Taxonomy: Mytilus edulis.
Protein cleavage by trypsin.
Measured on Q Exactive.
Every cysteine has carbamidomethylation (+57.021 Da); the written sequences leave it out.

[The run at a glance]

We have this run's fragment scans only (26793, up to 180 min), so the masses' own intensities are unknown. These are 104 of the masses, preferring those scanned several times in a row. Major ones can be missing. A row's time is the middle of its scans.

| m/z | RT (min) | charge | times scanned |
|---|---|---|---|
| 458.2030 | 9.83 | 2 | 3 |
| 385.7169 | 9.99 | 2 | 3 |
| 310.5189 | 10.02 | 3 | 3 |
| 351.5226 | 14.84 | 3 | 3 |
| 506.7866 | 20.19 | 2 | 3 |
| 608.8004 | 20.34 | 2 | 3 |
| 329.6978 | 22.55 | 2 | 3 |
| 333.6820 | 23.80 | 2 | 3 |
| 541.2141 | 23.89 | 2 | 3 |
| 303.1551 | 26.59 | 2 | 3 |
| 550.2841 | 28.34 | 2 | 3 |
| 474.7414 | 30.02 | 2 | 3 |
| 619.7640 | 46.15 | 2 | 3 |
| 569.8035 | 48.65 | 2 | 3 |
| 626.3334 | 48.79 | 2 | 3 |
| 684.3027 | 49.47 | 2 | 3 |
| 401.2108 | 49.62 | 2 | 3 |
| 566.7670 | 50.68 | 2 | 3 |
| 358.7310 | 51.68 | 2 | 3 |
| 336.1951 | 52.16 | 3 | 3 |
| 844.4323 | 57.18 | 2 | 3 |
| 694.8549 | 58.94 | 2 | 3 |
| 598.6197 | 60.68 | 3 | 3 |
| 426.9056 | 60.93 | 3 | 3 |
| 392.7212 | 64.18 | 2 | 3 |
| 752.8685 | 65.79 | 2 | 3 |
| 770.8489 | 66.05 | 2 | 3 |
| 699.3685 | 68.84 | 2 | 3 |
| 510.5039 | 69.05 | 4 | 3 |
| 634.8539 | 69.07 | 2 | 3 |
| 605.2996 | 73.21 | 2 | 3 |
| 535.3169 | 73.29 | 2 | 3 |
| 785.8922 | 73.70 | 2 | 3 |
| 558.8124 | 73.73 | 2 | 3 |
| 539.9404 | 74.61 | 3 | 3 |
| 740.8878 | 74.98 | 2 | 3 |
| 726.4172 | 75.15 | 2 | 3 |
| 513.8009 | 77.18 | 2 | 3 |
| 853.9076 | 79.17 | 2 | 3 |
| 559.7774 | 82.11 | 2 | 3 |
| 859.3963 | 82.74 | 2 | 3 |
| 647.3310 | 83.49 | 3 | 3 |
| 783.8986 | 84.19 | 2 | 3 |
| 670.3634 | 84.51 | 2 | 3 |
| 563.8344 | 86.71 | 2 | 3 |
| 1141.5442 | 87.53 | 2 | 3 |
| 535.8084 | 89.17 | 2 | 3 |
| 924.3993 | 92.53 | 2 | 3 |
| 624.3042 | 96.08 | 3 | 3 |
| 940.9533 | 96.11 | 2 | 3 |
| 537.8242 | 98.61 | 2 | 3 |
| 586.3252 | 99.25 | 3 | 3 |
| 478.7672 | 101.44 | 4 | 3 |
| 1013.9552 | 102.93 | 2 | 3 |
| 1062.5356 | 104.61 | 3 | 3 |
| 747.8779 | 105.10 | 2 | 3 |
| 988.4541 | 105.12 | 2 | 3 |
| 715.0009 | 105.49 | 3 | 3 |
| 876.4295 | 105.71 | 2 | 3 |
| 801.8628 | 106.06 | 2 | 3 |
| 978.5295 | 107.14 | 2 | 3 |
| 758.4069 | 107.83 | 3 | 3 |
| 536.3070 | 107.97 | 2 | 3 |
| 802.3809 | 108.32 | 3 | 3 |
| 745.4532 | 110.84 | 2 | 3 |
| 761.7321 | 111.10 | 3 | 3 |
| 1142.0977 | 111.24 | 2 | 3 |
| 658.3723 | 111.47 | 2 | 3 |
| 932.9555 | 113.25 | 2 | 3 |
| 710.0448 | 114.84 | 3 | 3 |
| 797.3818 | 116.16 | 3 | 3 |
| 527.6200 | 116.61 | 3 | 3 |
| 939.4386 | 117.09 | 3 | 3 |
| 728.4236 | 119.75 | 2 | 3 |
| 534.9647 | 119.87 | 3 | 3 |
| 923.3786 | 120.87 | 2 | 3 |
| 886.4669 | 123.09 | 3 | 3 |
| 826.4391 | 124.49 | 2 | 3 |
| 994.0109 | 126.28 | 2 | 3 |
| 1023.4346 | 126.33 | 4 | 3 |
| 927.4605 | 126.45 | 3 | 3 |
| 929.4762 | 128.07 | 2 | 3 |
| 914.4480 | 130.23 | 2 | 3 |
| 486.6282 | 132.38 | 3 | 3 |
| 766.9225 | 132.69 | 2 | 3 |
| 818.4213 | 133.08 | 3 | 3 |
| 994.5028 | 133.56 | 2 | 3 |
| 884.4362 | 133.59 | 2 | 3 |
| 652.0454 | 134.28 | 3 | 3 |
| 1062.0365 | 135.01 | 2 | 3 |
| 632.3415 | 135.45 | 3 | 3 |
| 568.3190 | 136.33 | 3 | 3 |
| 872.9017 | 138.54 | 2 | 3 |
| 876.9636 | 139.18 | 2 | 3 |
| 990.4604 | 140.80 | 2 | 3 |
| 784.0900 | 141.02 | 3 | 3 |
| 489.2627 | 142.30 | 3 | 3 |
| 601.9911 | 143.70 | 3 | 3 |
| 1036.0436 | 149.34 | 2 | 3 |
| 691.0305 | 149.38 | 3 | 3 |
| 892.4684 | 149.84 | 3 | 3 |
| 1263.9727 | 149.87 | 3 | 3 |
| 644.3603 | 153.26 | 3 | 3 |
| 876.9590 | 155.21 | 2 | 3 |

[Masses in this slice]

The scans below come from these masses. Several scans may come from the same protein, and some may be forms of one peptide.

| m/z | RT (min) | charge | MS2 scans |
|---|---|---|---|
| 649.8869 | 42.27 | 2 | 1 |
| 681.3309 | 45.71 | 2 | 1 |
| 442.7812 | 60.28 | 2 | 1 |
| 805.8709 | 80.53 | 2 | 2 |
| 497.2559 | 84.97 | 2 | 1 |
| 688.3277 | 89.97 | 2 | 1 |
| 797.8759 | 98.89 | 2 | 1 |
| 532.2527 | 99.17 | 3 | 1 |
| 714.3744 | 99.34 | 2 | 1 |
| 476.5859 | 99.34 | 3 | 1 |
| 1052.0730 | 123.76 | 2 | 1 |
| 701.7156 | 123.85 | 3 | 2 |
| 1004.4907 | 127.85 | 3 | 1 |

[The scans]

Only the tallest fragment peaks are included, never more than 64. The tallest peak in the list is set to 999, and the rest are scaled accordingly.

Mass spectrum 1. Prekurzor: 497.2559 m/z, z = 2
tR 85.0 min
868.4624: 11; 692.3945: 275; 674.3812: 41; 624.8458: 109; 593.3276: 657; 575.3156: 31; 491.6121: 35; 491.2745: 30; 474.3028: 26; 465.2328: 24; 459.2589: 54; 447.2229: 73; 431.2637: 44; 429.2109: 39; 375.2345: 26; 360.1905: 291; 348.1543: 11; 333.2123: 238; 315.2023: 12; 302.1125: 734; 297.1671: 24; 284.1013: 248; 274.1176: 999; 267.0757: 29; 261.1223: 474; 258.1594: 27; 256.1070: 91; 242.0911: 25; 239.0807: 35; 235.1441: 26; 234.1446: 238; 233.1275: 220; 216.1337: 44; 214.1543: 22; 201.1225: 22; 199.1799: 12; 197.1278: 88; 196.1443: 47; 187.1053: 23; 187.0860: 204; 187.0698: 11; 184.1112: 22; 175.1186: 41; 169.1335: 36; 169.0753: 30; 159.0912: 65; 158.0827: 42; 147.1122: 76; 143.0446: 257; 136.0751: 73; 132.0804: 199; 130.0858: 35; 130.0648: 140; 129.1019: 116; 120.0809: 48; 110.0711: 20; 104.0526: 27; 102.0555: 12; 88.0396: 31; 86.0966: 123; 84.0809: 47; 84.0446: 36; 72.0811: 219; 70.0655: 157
Rank 1: DWVPYVSK [0.99]
From: PTGR3 (MEDL_757, A0A8S3PQQ4)
Fragment matches:
ion	m/z
y1	147.1122
y2	234.1446
y3	333.2123
y5	593.3276
y5^2+	297.1671
y6	692.3945
b2	302.1125
y1-18	129.1019
y1-17	130.0858
y2-18	216.1337
y3-18	315.2023
y5-18	575.3156
y6-18	674.3812
b2-18	284.1013
a1	88.0396
a2	274.1176
int VP-28	169.1335
int VS	187.1053
int VP	197.1278
int PY-28	233.1275
int PY	261.1223
int VPY	360.1905
int PYVS	447.2229
int VPYV	459.2589
P immonium	70.0655
V immonium	72.0811
K-17 immonium	84.0809
Y immonium	136.0751
W immonium	159.0912

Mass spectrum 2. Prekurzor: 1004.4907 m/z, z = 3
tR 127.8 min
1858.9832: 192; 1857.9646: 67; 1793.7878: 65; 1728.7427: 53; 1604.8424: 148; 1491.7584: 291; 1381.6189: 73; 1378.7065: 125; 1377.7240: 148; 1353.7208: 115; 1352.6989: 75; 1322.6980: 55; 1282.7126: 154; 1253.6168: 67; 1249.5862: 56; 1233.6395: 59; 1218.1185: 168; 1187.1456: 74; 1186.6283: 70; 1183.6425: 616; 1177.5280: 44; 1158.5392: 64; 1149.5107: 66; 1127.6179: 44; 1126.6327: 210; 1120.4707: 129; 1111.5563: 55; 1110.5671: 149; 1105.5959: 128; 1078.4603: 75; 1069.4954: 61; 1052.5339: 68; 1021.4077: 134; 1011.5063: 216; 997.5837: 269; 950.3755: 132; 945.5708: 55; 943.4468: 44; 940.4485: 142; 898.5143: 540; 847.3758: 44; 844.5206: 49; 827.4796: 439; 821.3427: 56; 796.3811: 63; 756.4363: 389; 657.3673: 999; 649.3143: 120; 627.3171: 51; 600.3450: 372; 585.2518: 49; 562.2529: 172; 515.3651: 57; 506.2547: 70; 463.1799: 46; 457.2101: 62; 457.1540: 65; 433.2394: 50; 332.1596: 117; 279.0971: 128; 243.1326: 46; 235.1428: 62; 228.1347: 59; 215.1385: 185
Rank 1: YDTTVKPPFDCGFEAVGEVAAVGPGASLR isolated at M+1 [0.90]
From: PTGR3 (MEDL_757, A0A8S3PQQ4)
Fragment matches:
ion	m/z
y6	600.3450
y7	657.3673
y8	756.4363
y9	827.4796
y10	898.5143
y11	997.5837
y12	1126.6327
y13	1183.6425
y14	1282.7126
b2	279.0971
b12	1381.6189
b15	1728.7427
b4-18	463.1799
b5-18	562.2529
int AVG	228.1347
int PPFD	457.2101

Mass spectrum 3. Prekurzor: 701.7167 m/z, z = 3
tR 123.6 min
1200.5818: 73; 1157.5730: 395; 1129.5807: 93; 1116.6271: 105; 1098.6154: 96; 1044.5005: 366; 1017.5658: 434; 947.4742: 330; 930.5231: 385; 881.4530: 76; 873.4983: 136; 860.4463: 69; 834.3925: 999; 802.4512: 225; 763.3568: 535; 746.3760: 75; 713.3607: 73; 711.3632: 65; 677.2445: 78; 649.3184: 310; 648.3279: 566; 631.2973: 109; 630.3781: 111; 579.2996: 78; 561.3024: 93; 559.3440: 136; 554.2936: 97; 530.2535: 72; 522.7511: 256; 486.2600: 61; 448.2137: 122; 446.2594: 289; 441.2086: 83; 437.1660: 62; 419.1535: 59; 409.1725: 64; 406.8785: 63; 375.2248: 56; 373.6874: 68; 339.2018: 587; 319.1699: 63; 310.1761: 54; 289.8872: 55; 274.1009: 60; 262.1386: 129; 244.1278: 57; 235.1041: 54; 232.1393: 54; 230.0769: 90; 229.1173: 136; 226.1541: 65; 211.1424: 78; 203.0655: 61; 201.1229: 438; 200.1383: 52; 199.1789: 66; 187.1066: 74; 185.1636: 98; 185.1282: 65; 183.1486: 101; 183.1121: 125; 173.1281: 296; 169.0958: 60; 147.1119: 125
Rank 1: VSADYLPLQVSGATAAIALDK [0.99]
From: PTGR3 (MEDL_757, A0A8S3PQQ4)
Fragment matches:
ion	m/z
y1	147.1119
y2	262.1386
y3	375.2248
y4	446.2594
y5	559.3440
y6	630.3781
y8	802.4512
y9	873.4983
y10	930.5231
y11	1017.5658
y12	1116.6271
b2	187.1066
b6	649.3184
b7	746.3760
y2-18	244.1278
y12-18	1098.6154
b2-18	169.0958
b6-18	631.2973
int SAD	274.1009
int PLQ	339.2018
int SADY	437.1660

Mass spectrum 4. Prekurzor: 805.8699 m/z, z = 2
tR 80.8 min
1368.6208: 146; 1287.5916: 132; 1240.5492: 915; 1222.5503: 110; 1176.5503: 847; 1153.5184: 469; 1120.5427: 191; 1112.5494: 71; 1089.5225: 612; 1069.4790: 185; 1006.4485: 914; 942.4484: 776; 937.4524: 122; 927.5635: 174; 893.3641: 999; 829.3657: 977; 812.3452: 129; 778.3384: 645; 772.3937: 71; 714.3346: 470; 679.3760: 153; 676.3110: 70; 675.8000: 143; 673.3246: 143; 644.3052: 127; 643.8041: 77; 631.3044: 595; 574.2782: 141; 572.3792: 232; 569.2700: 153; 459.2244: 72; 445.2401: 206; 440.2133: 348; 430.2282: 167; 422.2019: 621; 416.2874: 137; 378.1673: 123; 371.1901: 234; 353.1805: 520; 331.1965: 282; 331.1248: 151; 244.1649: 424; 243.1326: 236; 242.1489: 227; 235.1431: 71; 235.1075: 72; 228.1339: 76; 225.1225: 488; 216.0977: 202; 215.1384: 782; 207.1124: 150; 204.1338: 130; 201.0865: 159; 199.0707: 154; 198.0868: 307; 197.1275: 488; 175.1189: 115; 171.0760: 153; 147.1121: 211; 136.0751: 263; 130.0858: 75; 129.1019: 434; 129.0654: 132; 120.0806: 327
Rank 1: ELQSFIDM[Oxidation]GENSPK [0.99]
From: PTGR3 (MEDL_757, A0A8S3PQQ4)
Fragment matches:
ion	m/z
y1	147.1121
y2	244.1649
y3	331.1965
y4	445.2401
y5	574.2782
y6	631.3044
y7	778.3384
y8	893.3641
y9	1006.4485
y10	1153.5184
y11	1240.5492
y12	1368.6208
b2	243.1326
b3	371.1901
y1-18	129.1019
y1-17	130.0858
y7-64	714.3346
y8-64	829.3657
y9-64	942.4484
y10-64	1089.5225
y11-64	1176.5503
y11-18	1222.5503
y12-18^2+	675.8000
b2-18	225.1225
b3-18	353.1805
b4-18	440.2133
a2	215.1384
int QS-18	198.0868
int SF-28	207.1124
int QS	216.0977
int SF	235.1075
int LQ	242.1489
int ENS	331.1248
F immonium	120.0806

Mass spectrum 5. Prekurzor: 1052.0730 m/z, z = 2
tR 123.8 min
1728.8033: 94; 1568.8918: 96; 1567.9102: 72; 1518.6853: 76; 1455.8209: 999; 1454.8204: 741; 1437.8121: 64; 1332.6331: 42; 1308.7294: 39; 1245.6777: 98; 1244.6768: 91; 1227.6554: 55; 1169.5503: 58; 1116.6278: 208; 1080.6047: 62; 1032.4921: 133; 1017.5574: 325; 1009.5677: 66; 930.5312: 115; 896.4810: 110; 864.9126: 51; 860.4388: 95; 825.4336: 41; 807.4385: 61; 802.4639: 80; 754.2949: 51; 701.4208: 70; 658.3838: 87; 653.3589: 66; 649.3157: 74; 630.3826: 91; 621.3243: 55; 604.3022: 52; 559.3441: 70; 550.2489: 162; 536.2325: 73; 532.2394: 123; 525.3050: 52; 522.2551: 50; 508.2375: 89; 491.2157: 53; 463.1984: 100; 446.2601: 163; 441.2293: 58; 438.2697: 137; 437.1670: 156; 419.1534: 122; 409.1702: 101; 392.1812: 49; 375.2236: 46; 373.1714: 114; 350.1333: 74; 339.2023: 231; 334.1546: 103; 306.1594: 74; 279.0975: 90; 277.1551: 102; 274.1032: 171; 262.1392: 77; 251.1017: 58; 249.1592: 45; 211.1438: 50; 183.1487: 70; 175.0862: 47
Same neutral mass as scan 3, in a different charge state and at about the same time. The peaks in common include scan 3's y3, y4, y5, y6, y8, y10, y11 and y12.
Rank 1: VSADYLPLQVSGATAAIALDK [0.99]
From: PTGR3 (MEDL_757, A0A8S3PQQ4)
Fragment matches:
ion	m/z
y2	262.1392
y3	375.2236
y4	446.2601
y5	559.3441
y6	630.3826
y7	701.4208
y8	802.4639
y10	930.5312
y11	1017.5574
y12	1116.6278
y13	1244.6768
y15	1454.8204
y16	1567.9102
b4	373.1714
b5	536.2325
b6	649.3157
y13-17	1227.6554
y15-17	1437.8121
a5	508.2375
a6	621.3243
int SAD	274.1032
int PLQ	339.2023
int ADY	350.1333
int DYL	392.1812
int SADY	437.1670
int PLQV	438.2697
int PLQVS	525.3050
y13 isotope	1245.6777
y15 isotope	1455.8209

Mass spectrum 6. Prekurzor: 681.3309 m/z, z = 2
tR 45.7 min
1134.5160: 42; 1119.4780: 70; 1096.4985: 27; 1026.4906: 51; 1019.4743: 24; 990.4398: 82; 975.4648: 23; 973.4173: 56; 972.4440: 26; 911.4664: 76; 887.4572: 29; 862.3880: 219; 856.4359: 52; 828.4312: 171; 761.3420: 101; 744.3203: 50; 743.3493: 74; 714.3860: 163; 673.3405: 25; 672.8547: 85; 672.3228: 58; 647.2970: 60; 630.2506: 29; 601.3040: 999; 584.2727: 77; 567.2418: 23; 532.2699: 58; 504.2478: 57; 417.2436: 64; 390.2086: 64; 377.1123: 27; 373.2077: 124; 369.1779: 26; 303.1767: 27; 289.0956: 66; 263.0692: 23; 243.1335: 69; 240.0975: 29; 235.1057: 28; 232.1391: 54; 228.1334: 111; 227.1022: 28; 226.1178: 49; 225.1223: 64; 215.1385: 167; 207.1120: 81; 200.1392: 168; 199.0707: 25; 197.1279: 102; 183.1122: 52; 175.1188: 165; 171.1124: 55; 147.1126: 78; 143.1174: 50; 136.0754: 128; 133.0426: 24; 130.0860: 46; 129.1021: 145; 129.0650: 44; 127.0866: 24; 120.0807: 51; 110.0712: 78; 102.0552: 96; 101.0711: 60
Rank 1: LGTDM[Oxidation]NLPNSAGR [0.99]
From: ANKRD50 (MEDL_17266, A0A8S3R145)
Fragment matches:
ion	m/z
y1	175.1188
y2	232.1391
y3	303.1767
y4	390.2086
y5	504.2478
y6	601.3040
y7	714.3860
y8	828.4312
y9	975.4648
b2	171.1124
b7	761.3420
b9	972.4440
y6-17	584.2727
y9-64	911.4664
y10-64	1026.4906
b4-18	369.1779
b6-18	630.2506
b7-17	744.3203
a2	143.1174
precursor-18^2+	672.3228
int AG-28	101.0711
int AG	129.0650
int NL-28	200.1392
int NL	228.1334
int DM[Oxidation]	263.0692
int DM[Oxidation]N	377.1123

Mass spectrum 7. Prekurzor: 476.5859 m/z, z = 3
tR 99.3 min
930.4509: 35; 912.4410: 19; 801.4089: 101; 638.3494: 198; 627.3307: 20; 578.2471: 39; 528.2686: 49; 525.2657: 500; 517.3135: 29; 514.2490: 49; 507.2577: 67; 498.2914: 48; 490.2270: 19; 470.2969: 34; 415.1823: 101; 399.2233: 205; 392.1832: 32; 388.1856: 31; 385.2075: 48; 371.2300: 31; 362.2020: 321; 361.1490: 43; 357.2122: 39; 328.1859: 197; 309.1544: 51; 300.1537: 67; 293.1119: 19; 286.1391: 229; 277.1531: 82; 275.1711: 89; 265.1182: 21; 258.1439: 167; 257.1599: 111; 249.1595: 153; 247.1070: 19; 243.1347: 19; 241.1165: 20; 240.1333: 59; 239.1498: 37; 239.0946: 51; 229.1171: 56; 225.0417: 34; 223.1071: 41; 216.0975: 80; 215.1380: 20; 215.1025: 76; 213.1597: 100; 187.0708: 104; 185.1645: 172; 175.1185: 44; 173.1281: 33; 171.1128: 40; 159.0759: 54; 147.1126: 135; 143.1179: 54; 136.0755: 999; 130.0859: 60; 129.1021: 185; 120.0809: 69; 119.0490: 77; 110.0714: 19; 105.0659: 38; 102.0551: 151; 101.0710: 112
Rank 1: IVDAVEYLYSQK [0.99]
From: PTGR3 (MEDL_757, A0A8S3PQQ4)
Fragment matches:
ion	m/z
y1	147.1126
y2	275.1711
y3	362.2020
y4	525.2657
y5	638.3494
y6	801.4089
y7	930.4509
b2	213.1597
b3	328.1859
b4	399.2233
b5	498.2914
b6	627.3307
y1-18	129.1021
y1-17	130.0859
y2-18	257.1599
y2-17	258.1439
y4-18	507.2577
y7-18	912.4410
a2	185.1645
a4	371.2300
a5	470.2969
int AV-28	143.1179
int DA-28	159.0759
int AV	171.1128
int DA	187.0708
int VD	215.1025
int SQ	216.0975
int VE	229.1171
int YL-28	249.1595
int EY-28	265.1182
int YL	277.1531
int VDA	286.1391
int EY	293.1119
int AVE	300.1537
int VDAV	385.2075
int VEY	392.1832
int DAVE	415.1823
Q immonium	101.0710
E immonium	102.0551
Y immonium	136.0755

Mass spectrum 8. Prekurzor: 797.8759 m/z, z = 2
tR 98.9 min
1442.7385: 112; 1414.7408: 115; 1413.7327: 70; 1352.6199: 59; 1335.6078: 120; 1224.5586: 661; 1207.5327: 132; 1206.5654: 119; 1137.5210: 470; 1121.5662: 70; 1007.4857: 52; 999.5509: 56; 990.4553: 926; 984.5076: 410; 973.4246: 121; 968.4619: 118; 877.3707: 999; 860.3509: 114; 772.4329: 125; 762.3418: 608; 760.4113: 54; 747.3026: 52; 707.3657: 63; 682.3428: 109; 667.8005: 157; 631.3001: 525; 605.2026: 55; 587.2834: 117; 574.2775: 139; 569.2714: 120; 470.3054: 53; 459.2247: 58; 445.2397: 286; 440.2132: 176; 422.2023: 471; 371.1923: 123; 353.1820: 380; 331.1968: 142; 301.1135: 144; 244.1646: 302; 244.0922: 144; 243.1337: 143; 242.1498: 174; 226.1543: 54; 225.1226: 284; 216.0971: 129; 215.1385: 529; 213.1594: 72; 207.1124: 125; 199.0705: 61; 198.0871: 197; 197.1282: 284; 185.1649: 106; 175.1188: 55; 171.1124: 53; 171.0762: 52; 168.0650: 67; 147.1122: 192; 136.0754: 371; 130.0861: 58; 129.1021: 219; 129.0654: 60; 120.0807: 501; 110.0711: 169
Compared with scan 4, the neutral mass is about 15.99 Da lighter. The peaks in common include that scan's b2, b3, y1, y2, y3, y4, y5 and y6. Shifted by that mass: scan 4's y7 to 762.3418, y8 to 877.3707, y9 to 990.4553, y10 to 1137.5210, y11 to 1224.5586.
Rank 1: ELQSFIDMGENSPK [0.99]
From: PTGR3 (MEDL_757, A0A8S3PQQ4)
Fragment matches:
ion	m/z
y1	147.1122
y2	244.1646
y3	331.1968
y4	445.2397
y5	574.2775
y6	631.3001
y7	762.3418
y8	877.3707
y9	990.4553
y10	1137.5210
y10^2+	569.2714
y11	1224.5586
y12	1352.6199
b2	243.1337
b3	371.1923
y1-18	129.1021
y1-17	130.0861
y2-18	226.1543
y8-17	860.3509
y9-17	973.4246
y11-17	1207.5327
y12-18^2+	667.8005
b2-18	225.1226
b3-18	353.1820
b4-18	440.2132
b5-18	587.2834
a2	215.1385
int QS-18	198.0871
int QS	216.0971
int LQ	242.1498
int EN	244.0922
int GEN	301.1135
F immonium	120.0807

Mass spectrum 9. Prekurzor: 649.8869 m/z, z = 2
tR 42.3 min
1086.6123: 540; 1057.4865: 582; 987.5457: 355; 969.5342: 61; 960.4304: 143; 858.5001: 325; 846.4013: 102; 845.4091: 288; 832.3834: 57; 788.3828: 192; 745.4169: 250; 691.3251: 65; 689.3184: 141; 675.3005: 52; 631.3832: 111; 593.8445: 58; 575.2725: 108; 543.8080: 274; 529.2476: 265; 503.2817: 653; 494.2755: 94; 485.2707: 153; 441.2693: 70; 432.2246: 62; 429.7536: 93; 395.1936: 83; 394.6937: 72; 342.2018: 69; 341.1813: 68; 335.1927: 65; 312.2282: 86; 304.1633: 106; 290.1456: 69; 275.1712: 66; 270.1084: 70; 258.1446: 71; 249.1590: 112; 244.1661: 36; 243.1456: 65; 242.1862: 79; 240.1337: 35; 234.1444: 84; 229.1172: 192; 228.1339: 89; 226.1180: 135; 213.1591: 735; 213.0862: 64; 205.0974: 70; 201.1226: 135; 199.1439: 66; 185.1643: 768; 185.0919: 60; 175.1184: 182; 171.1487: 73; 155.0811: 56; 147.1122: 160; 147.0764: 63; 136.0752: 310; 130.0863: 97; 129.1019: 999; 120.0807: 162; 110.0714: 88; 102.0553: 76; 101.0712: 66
Rank 1: IVVELNKPATSK [0.99]
From: PTGR3 (MEDL_757, A0A8S3PQQ4)
Fragment matches:
ion	m/z
y1	147.1122
y2	234.1444
y3	335.1927
y5	503.2817
y6	631.3832
y7	745.4169
y8	858.5001
y8^2+	429.7536
y9	987.5457
y9^2+	494.2755
y10	1086.6123
y10^2+	543.8080
b2	213.1591
b3	312.2282
b4	441.2693
y1-18	129.1019
y1-17	130.0863
y5-18	485.2707
y9-18	969.5342
a2	185.1643
int VV-28	171.1487
int VV	199.1439
int VE-28	201.1226
int LN	228.1339
int VE	229.1172
int NK	243.1456
int VEL	342.2018
E immonium	102.0553

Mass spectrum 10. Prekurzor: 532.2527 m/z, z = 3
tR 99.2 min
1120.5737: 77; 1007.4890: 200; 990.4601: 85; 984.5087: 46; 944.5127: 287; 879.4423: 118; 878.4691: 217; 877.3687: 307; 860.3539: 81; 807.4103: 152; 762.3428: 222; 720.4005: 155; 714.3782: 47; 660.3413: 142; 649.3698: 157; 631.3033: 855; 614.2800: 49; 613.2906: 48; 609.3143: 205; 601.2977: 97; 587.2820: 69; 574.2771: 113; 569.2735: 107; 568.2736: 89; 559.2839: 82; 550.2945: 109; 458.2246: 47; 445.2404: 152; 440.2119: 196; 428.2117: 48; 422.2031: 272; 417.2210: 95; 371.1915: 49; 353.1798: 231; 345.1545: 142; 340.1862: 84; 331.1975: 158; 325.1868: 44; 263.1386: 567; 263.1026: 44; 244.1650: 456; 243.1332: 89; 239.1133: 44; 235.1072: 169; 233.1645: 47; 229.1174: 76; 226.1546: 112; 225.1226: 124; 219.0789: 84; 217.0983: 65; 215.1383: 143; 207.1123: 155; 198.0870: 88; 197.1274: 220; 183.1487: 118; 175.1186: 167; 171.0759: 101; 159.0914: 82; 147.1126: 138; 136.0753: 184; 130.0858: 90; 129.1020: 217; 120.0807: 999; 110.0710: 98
The same neutral mass as scan 8, at another charge and at about the same time. Shared peaks include scan 8's y2, y3, y4, y5, y6, y7, y8 and y9.
Rank 1: ELQSFIDMGENSPK [0.99]
From: PTGR3 (MEDL_757, A0A8S3PQQ4)
Fragment matches:
ion	m/z
y1	147.1126
y2	244.1650
y3	331.1975
y4	445.2404
y5	574.2771
y6	631.3033
y7	762.3428
y8	877.3687
y9	990.4601
b2	243.1332
b3	371.1915
b4	458.2246
y1-18	129.1020
y1-17	130.0858
y2-18	226.1546
y4-17	428.2117
y6-18	613.2906
y6-17	614.2800
y8-17	860.3539
b2-18	225.1226
b3-18	353.1798
b4-18	440.2119
b5-18	587.2820
a2	215.1383
int SF-28	207.1123
int SF-18	217.0983
int ID	229.1174
int SF	235.1072
F immonium	120.0807

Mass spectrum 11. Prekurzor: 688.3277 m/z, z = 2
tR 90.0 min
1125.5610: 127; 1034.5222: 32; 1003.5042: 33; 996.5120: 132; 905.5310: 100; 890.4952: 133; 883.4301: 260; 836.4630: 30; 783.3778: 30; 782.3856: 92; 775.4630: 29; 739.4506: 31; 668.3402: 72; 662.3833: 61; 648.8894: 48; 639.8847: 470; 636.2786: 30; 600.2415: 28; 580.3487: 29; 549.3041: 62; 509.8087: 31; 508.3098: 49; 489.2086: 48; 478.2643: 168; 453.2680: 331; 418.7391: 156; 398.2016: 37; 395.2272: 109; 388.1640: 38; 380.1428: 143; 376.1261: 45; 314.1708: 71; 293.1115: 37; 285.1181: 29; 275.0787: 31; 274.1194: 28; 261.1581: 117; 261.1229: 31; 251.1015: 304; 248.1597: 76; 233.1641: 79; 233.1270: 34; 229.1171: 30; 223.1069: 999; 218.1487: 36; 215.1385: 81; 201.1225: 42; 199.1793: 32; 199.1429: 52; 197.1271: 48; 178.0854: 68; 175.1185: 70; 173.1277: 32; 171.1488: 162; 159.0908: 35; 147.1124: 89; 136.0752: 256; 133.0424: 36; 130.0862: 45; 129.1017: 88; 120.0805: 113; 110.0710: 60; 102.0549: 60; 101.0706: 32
Rank 1: SYEITNCLFTK [0.90]
From: ANKRD50 (MEDL_17266, A0A8S3R145)
Fragment matches:
ion	m/z
y1	147.1124
y2	248.1597
y3	395.2272
y4	508.3098
y5	668.3402
y6	782.3856
y7	883.4301
y8	996.5120
y9	1125.5610
b2	251.1015
b3	380.1428
y1-18	129.1017
y1-17	130.0862
a2	223.1069
int IT-18	197.1271
int IT	215.1385
int LF-28	233.1641
int LF	261.1581
int CL	274.1194
int NC	275.0787
int YE	293.1115
int TNC	376.1261
int NCL	388.1640
int ITNC	489.2086
E immonium	102.0549
F immonium	120.0805
C(cam) immonium	133.0424
Y immonium	136.0752

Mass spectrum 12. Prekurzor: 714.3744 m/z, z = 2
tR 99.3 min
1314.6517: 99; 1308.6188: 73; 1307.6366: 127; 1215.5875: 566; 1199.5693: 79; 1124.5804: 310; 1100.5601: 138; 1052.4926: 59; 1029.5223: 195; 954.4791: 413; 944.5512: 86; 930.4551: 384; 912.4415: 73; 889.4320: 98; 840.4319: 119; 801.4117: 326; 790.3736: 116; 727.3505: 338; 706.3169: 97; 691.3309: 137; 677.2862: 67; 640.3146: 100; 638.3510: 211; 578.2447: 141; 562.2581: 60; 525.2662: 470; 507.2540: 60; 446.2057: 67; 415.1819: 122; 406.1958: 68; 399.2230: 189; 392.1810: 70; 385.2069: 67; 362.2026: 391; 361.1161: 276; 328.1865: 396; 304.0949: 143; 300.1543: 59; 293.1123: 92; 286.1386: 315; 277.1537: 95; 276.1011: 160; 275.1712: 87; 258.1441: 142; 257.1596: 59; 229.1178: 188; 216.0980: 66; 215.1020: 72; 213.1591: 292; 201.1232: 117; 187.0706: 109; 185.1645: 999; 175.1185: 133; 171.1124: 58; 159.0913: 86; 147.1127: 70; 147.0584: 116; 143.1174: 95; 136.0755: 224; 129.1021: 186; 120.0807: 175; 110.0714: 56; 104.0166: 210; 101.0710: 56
The same neutral mass as scan 7, in a different charge state and at about the same time. The peaks in common include that scan's b4, y1, y2, y3, y4, y5, y6 and y7.
Rank 1: IVDAVEYLYSQK [0.99]
From: PTGR3 (MEDL_757, A0A8S3PQQ4)
Fragment matches:
ion	m/z
y1	147.1127
y2	275.1712
y3	362.2026
y4	525.2662
y5	638.3510
y6	801.4117
y7	930.4551
y8	1029.5223
y9	1100.5601
y10	1215.5875
y11	1314.6517
b2	213.1591
b3	328.1865
b4	399.2230
y1-18	129.1021
y2-18	257.1596
y2-17	258.1441
y4-18	507.2540
y7-18	912.4415
a2	185.1645
int AV-28	143.1174
int AV	171.1124
int DA	187.0706
int VE-28	201.1232
int VD	215.1020
int SQ	216.0980
int VE	229.1178
int YL	277.1537
int VDA	286.1386
int EY	293.1123
int AVE	300.1543
int VDAV	385.2069
int VEY	392.1810
int EYL	406.1958
int DAVE	415.1819
Q immonium	101.0710
Y immonium	136.0755

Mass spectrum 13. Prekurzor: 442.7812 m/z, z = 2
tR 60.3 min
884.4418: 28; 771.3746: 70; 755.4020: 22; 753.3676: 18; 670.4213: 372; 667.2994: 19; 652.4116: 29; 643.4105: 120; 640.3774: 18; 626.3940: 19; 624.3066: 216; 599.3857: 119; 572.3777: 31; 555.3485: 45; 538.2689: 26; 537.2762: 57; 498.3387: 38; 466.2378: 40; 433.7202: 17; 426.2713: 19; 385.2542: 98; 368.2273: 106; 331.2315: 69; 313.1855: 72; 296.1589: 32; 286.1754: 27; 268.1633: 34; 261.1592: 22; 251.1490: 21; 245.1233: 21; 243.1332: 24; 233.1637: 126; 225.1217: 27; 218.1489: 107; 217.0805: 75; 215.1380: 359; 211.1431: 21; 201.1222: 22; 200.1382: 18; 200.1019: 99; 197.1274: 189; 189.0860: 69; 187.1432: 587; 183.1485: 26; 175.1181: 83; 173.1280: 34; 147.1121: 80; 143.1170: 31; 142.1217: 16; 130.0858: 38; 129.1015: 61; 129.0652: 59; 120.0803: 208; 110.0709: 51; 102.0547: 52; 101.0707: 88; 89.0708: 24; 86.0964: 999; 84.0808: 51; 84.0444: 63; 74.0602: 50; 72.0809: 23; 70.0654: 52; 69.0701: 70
Rank 1: TLATIPIR [0.99]
From: PTGR3 (MEDL_757, A0A8S3PQQ4)
Fragment matches:
ion	m/z
y1	175.1181
y3	385.2542
y4	498.3387
y5	599.3857
y6	670.4213
b2	215.1380
b3	286.1754
y3-17	368.2273
y6-18	652.4116
b2-18	197.1274
b3-18	268.1633
a1	74.0602
a2	187.1432
int IP-28	183.1485
int IP	211.1431
P immonium	70.0654
L/I immonium	86.0964

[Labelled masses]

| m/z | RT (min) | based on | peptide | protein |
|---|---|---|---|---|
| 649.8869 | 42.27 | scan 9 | IVVELNKPATSK | PTGR3 (A0A8S3PQQ4) |
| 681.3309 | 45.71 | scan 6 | LGTDM[Oxidation]NLPNSAGR | ANKRD50 (A0A8S3R145) |
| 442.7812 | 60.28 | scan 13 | TLATIPIR | PTGR3 (A0A8S3PQQ4) |
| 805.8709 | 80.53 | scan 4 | ELQSFIDM[Oxidation]GENSPK | PTGR3 (A0A8S3PQQ4) |
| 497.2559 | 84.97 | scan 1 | DWVPYVSK | PTGR3 (A0A8S3PQQ4) |
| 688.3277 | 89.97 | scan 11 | SYEITNCLFTK | ANKRD50 (A0A8S3R145) |
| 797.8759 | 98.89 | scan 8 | ELQSFIDMGENSPK | PTGR3 (A0A8S3PQQ4) |
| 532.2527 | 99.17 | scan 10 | ELQSFIDMGENSPK | PTGR3 (A0A8S3PQQ4) |
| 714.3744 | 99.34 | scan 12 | IVDAVEYLYSQK | PTGR3 (A0A8S3PQQ4) |
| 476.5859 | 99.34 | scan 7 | IVDAVEYLYSQK | PTGR3 (A0A8S3PQQ4) |
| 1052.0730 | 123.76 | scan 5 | VSADYLPLQVSGATAAIALDK | PTGR3 (A0A8S3PQQ4) |
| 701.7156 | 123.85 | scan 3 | VSADYLPLQVSGATAAIALDK | PTGR3 (A0A8S3PQQ4) |
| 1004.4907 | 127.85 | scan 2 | YDTTVKPPFDCGFEAVGEVAAVGPGASLR isolated at M+1 | PTGR3 (A0A8S3PQQ4) |

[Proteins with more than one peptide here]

- Scans 1, 2, 3, 4, 5, 7, 8, 9, 10, 12 and 13: 7 peptides of PTGR3 (MEDL_757, A0A8S3PQQ4). These scans cover residues 62-90, 120-140, 559-566, 585-592, 601-614, 623-634 and 639-650 of its 651 residues.
- Scans 6 and 11: 2 peptides of ANKRD50 (MEDL_17266, A0A8S3R145). These scans cover residues 87-97 and 422-434 of its 880 residues.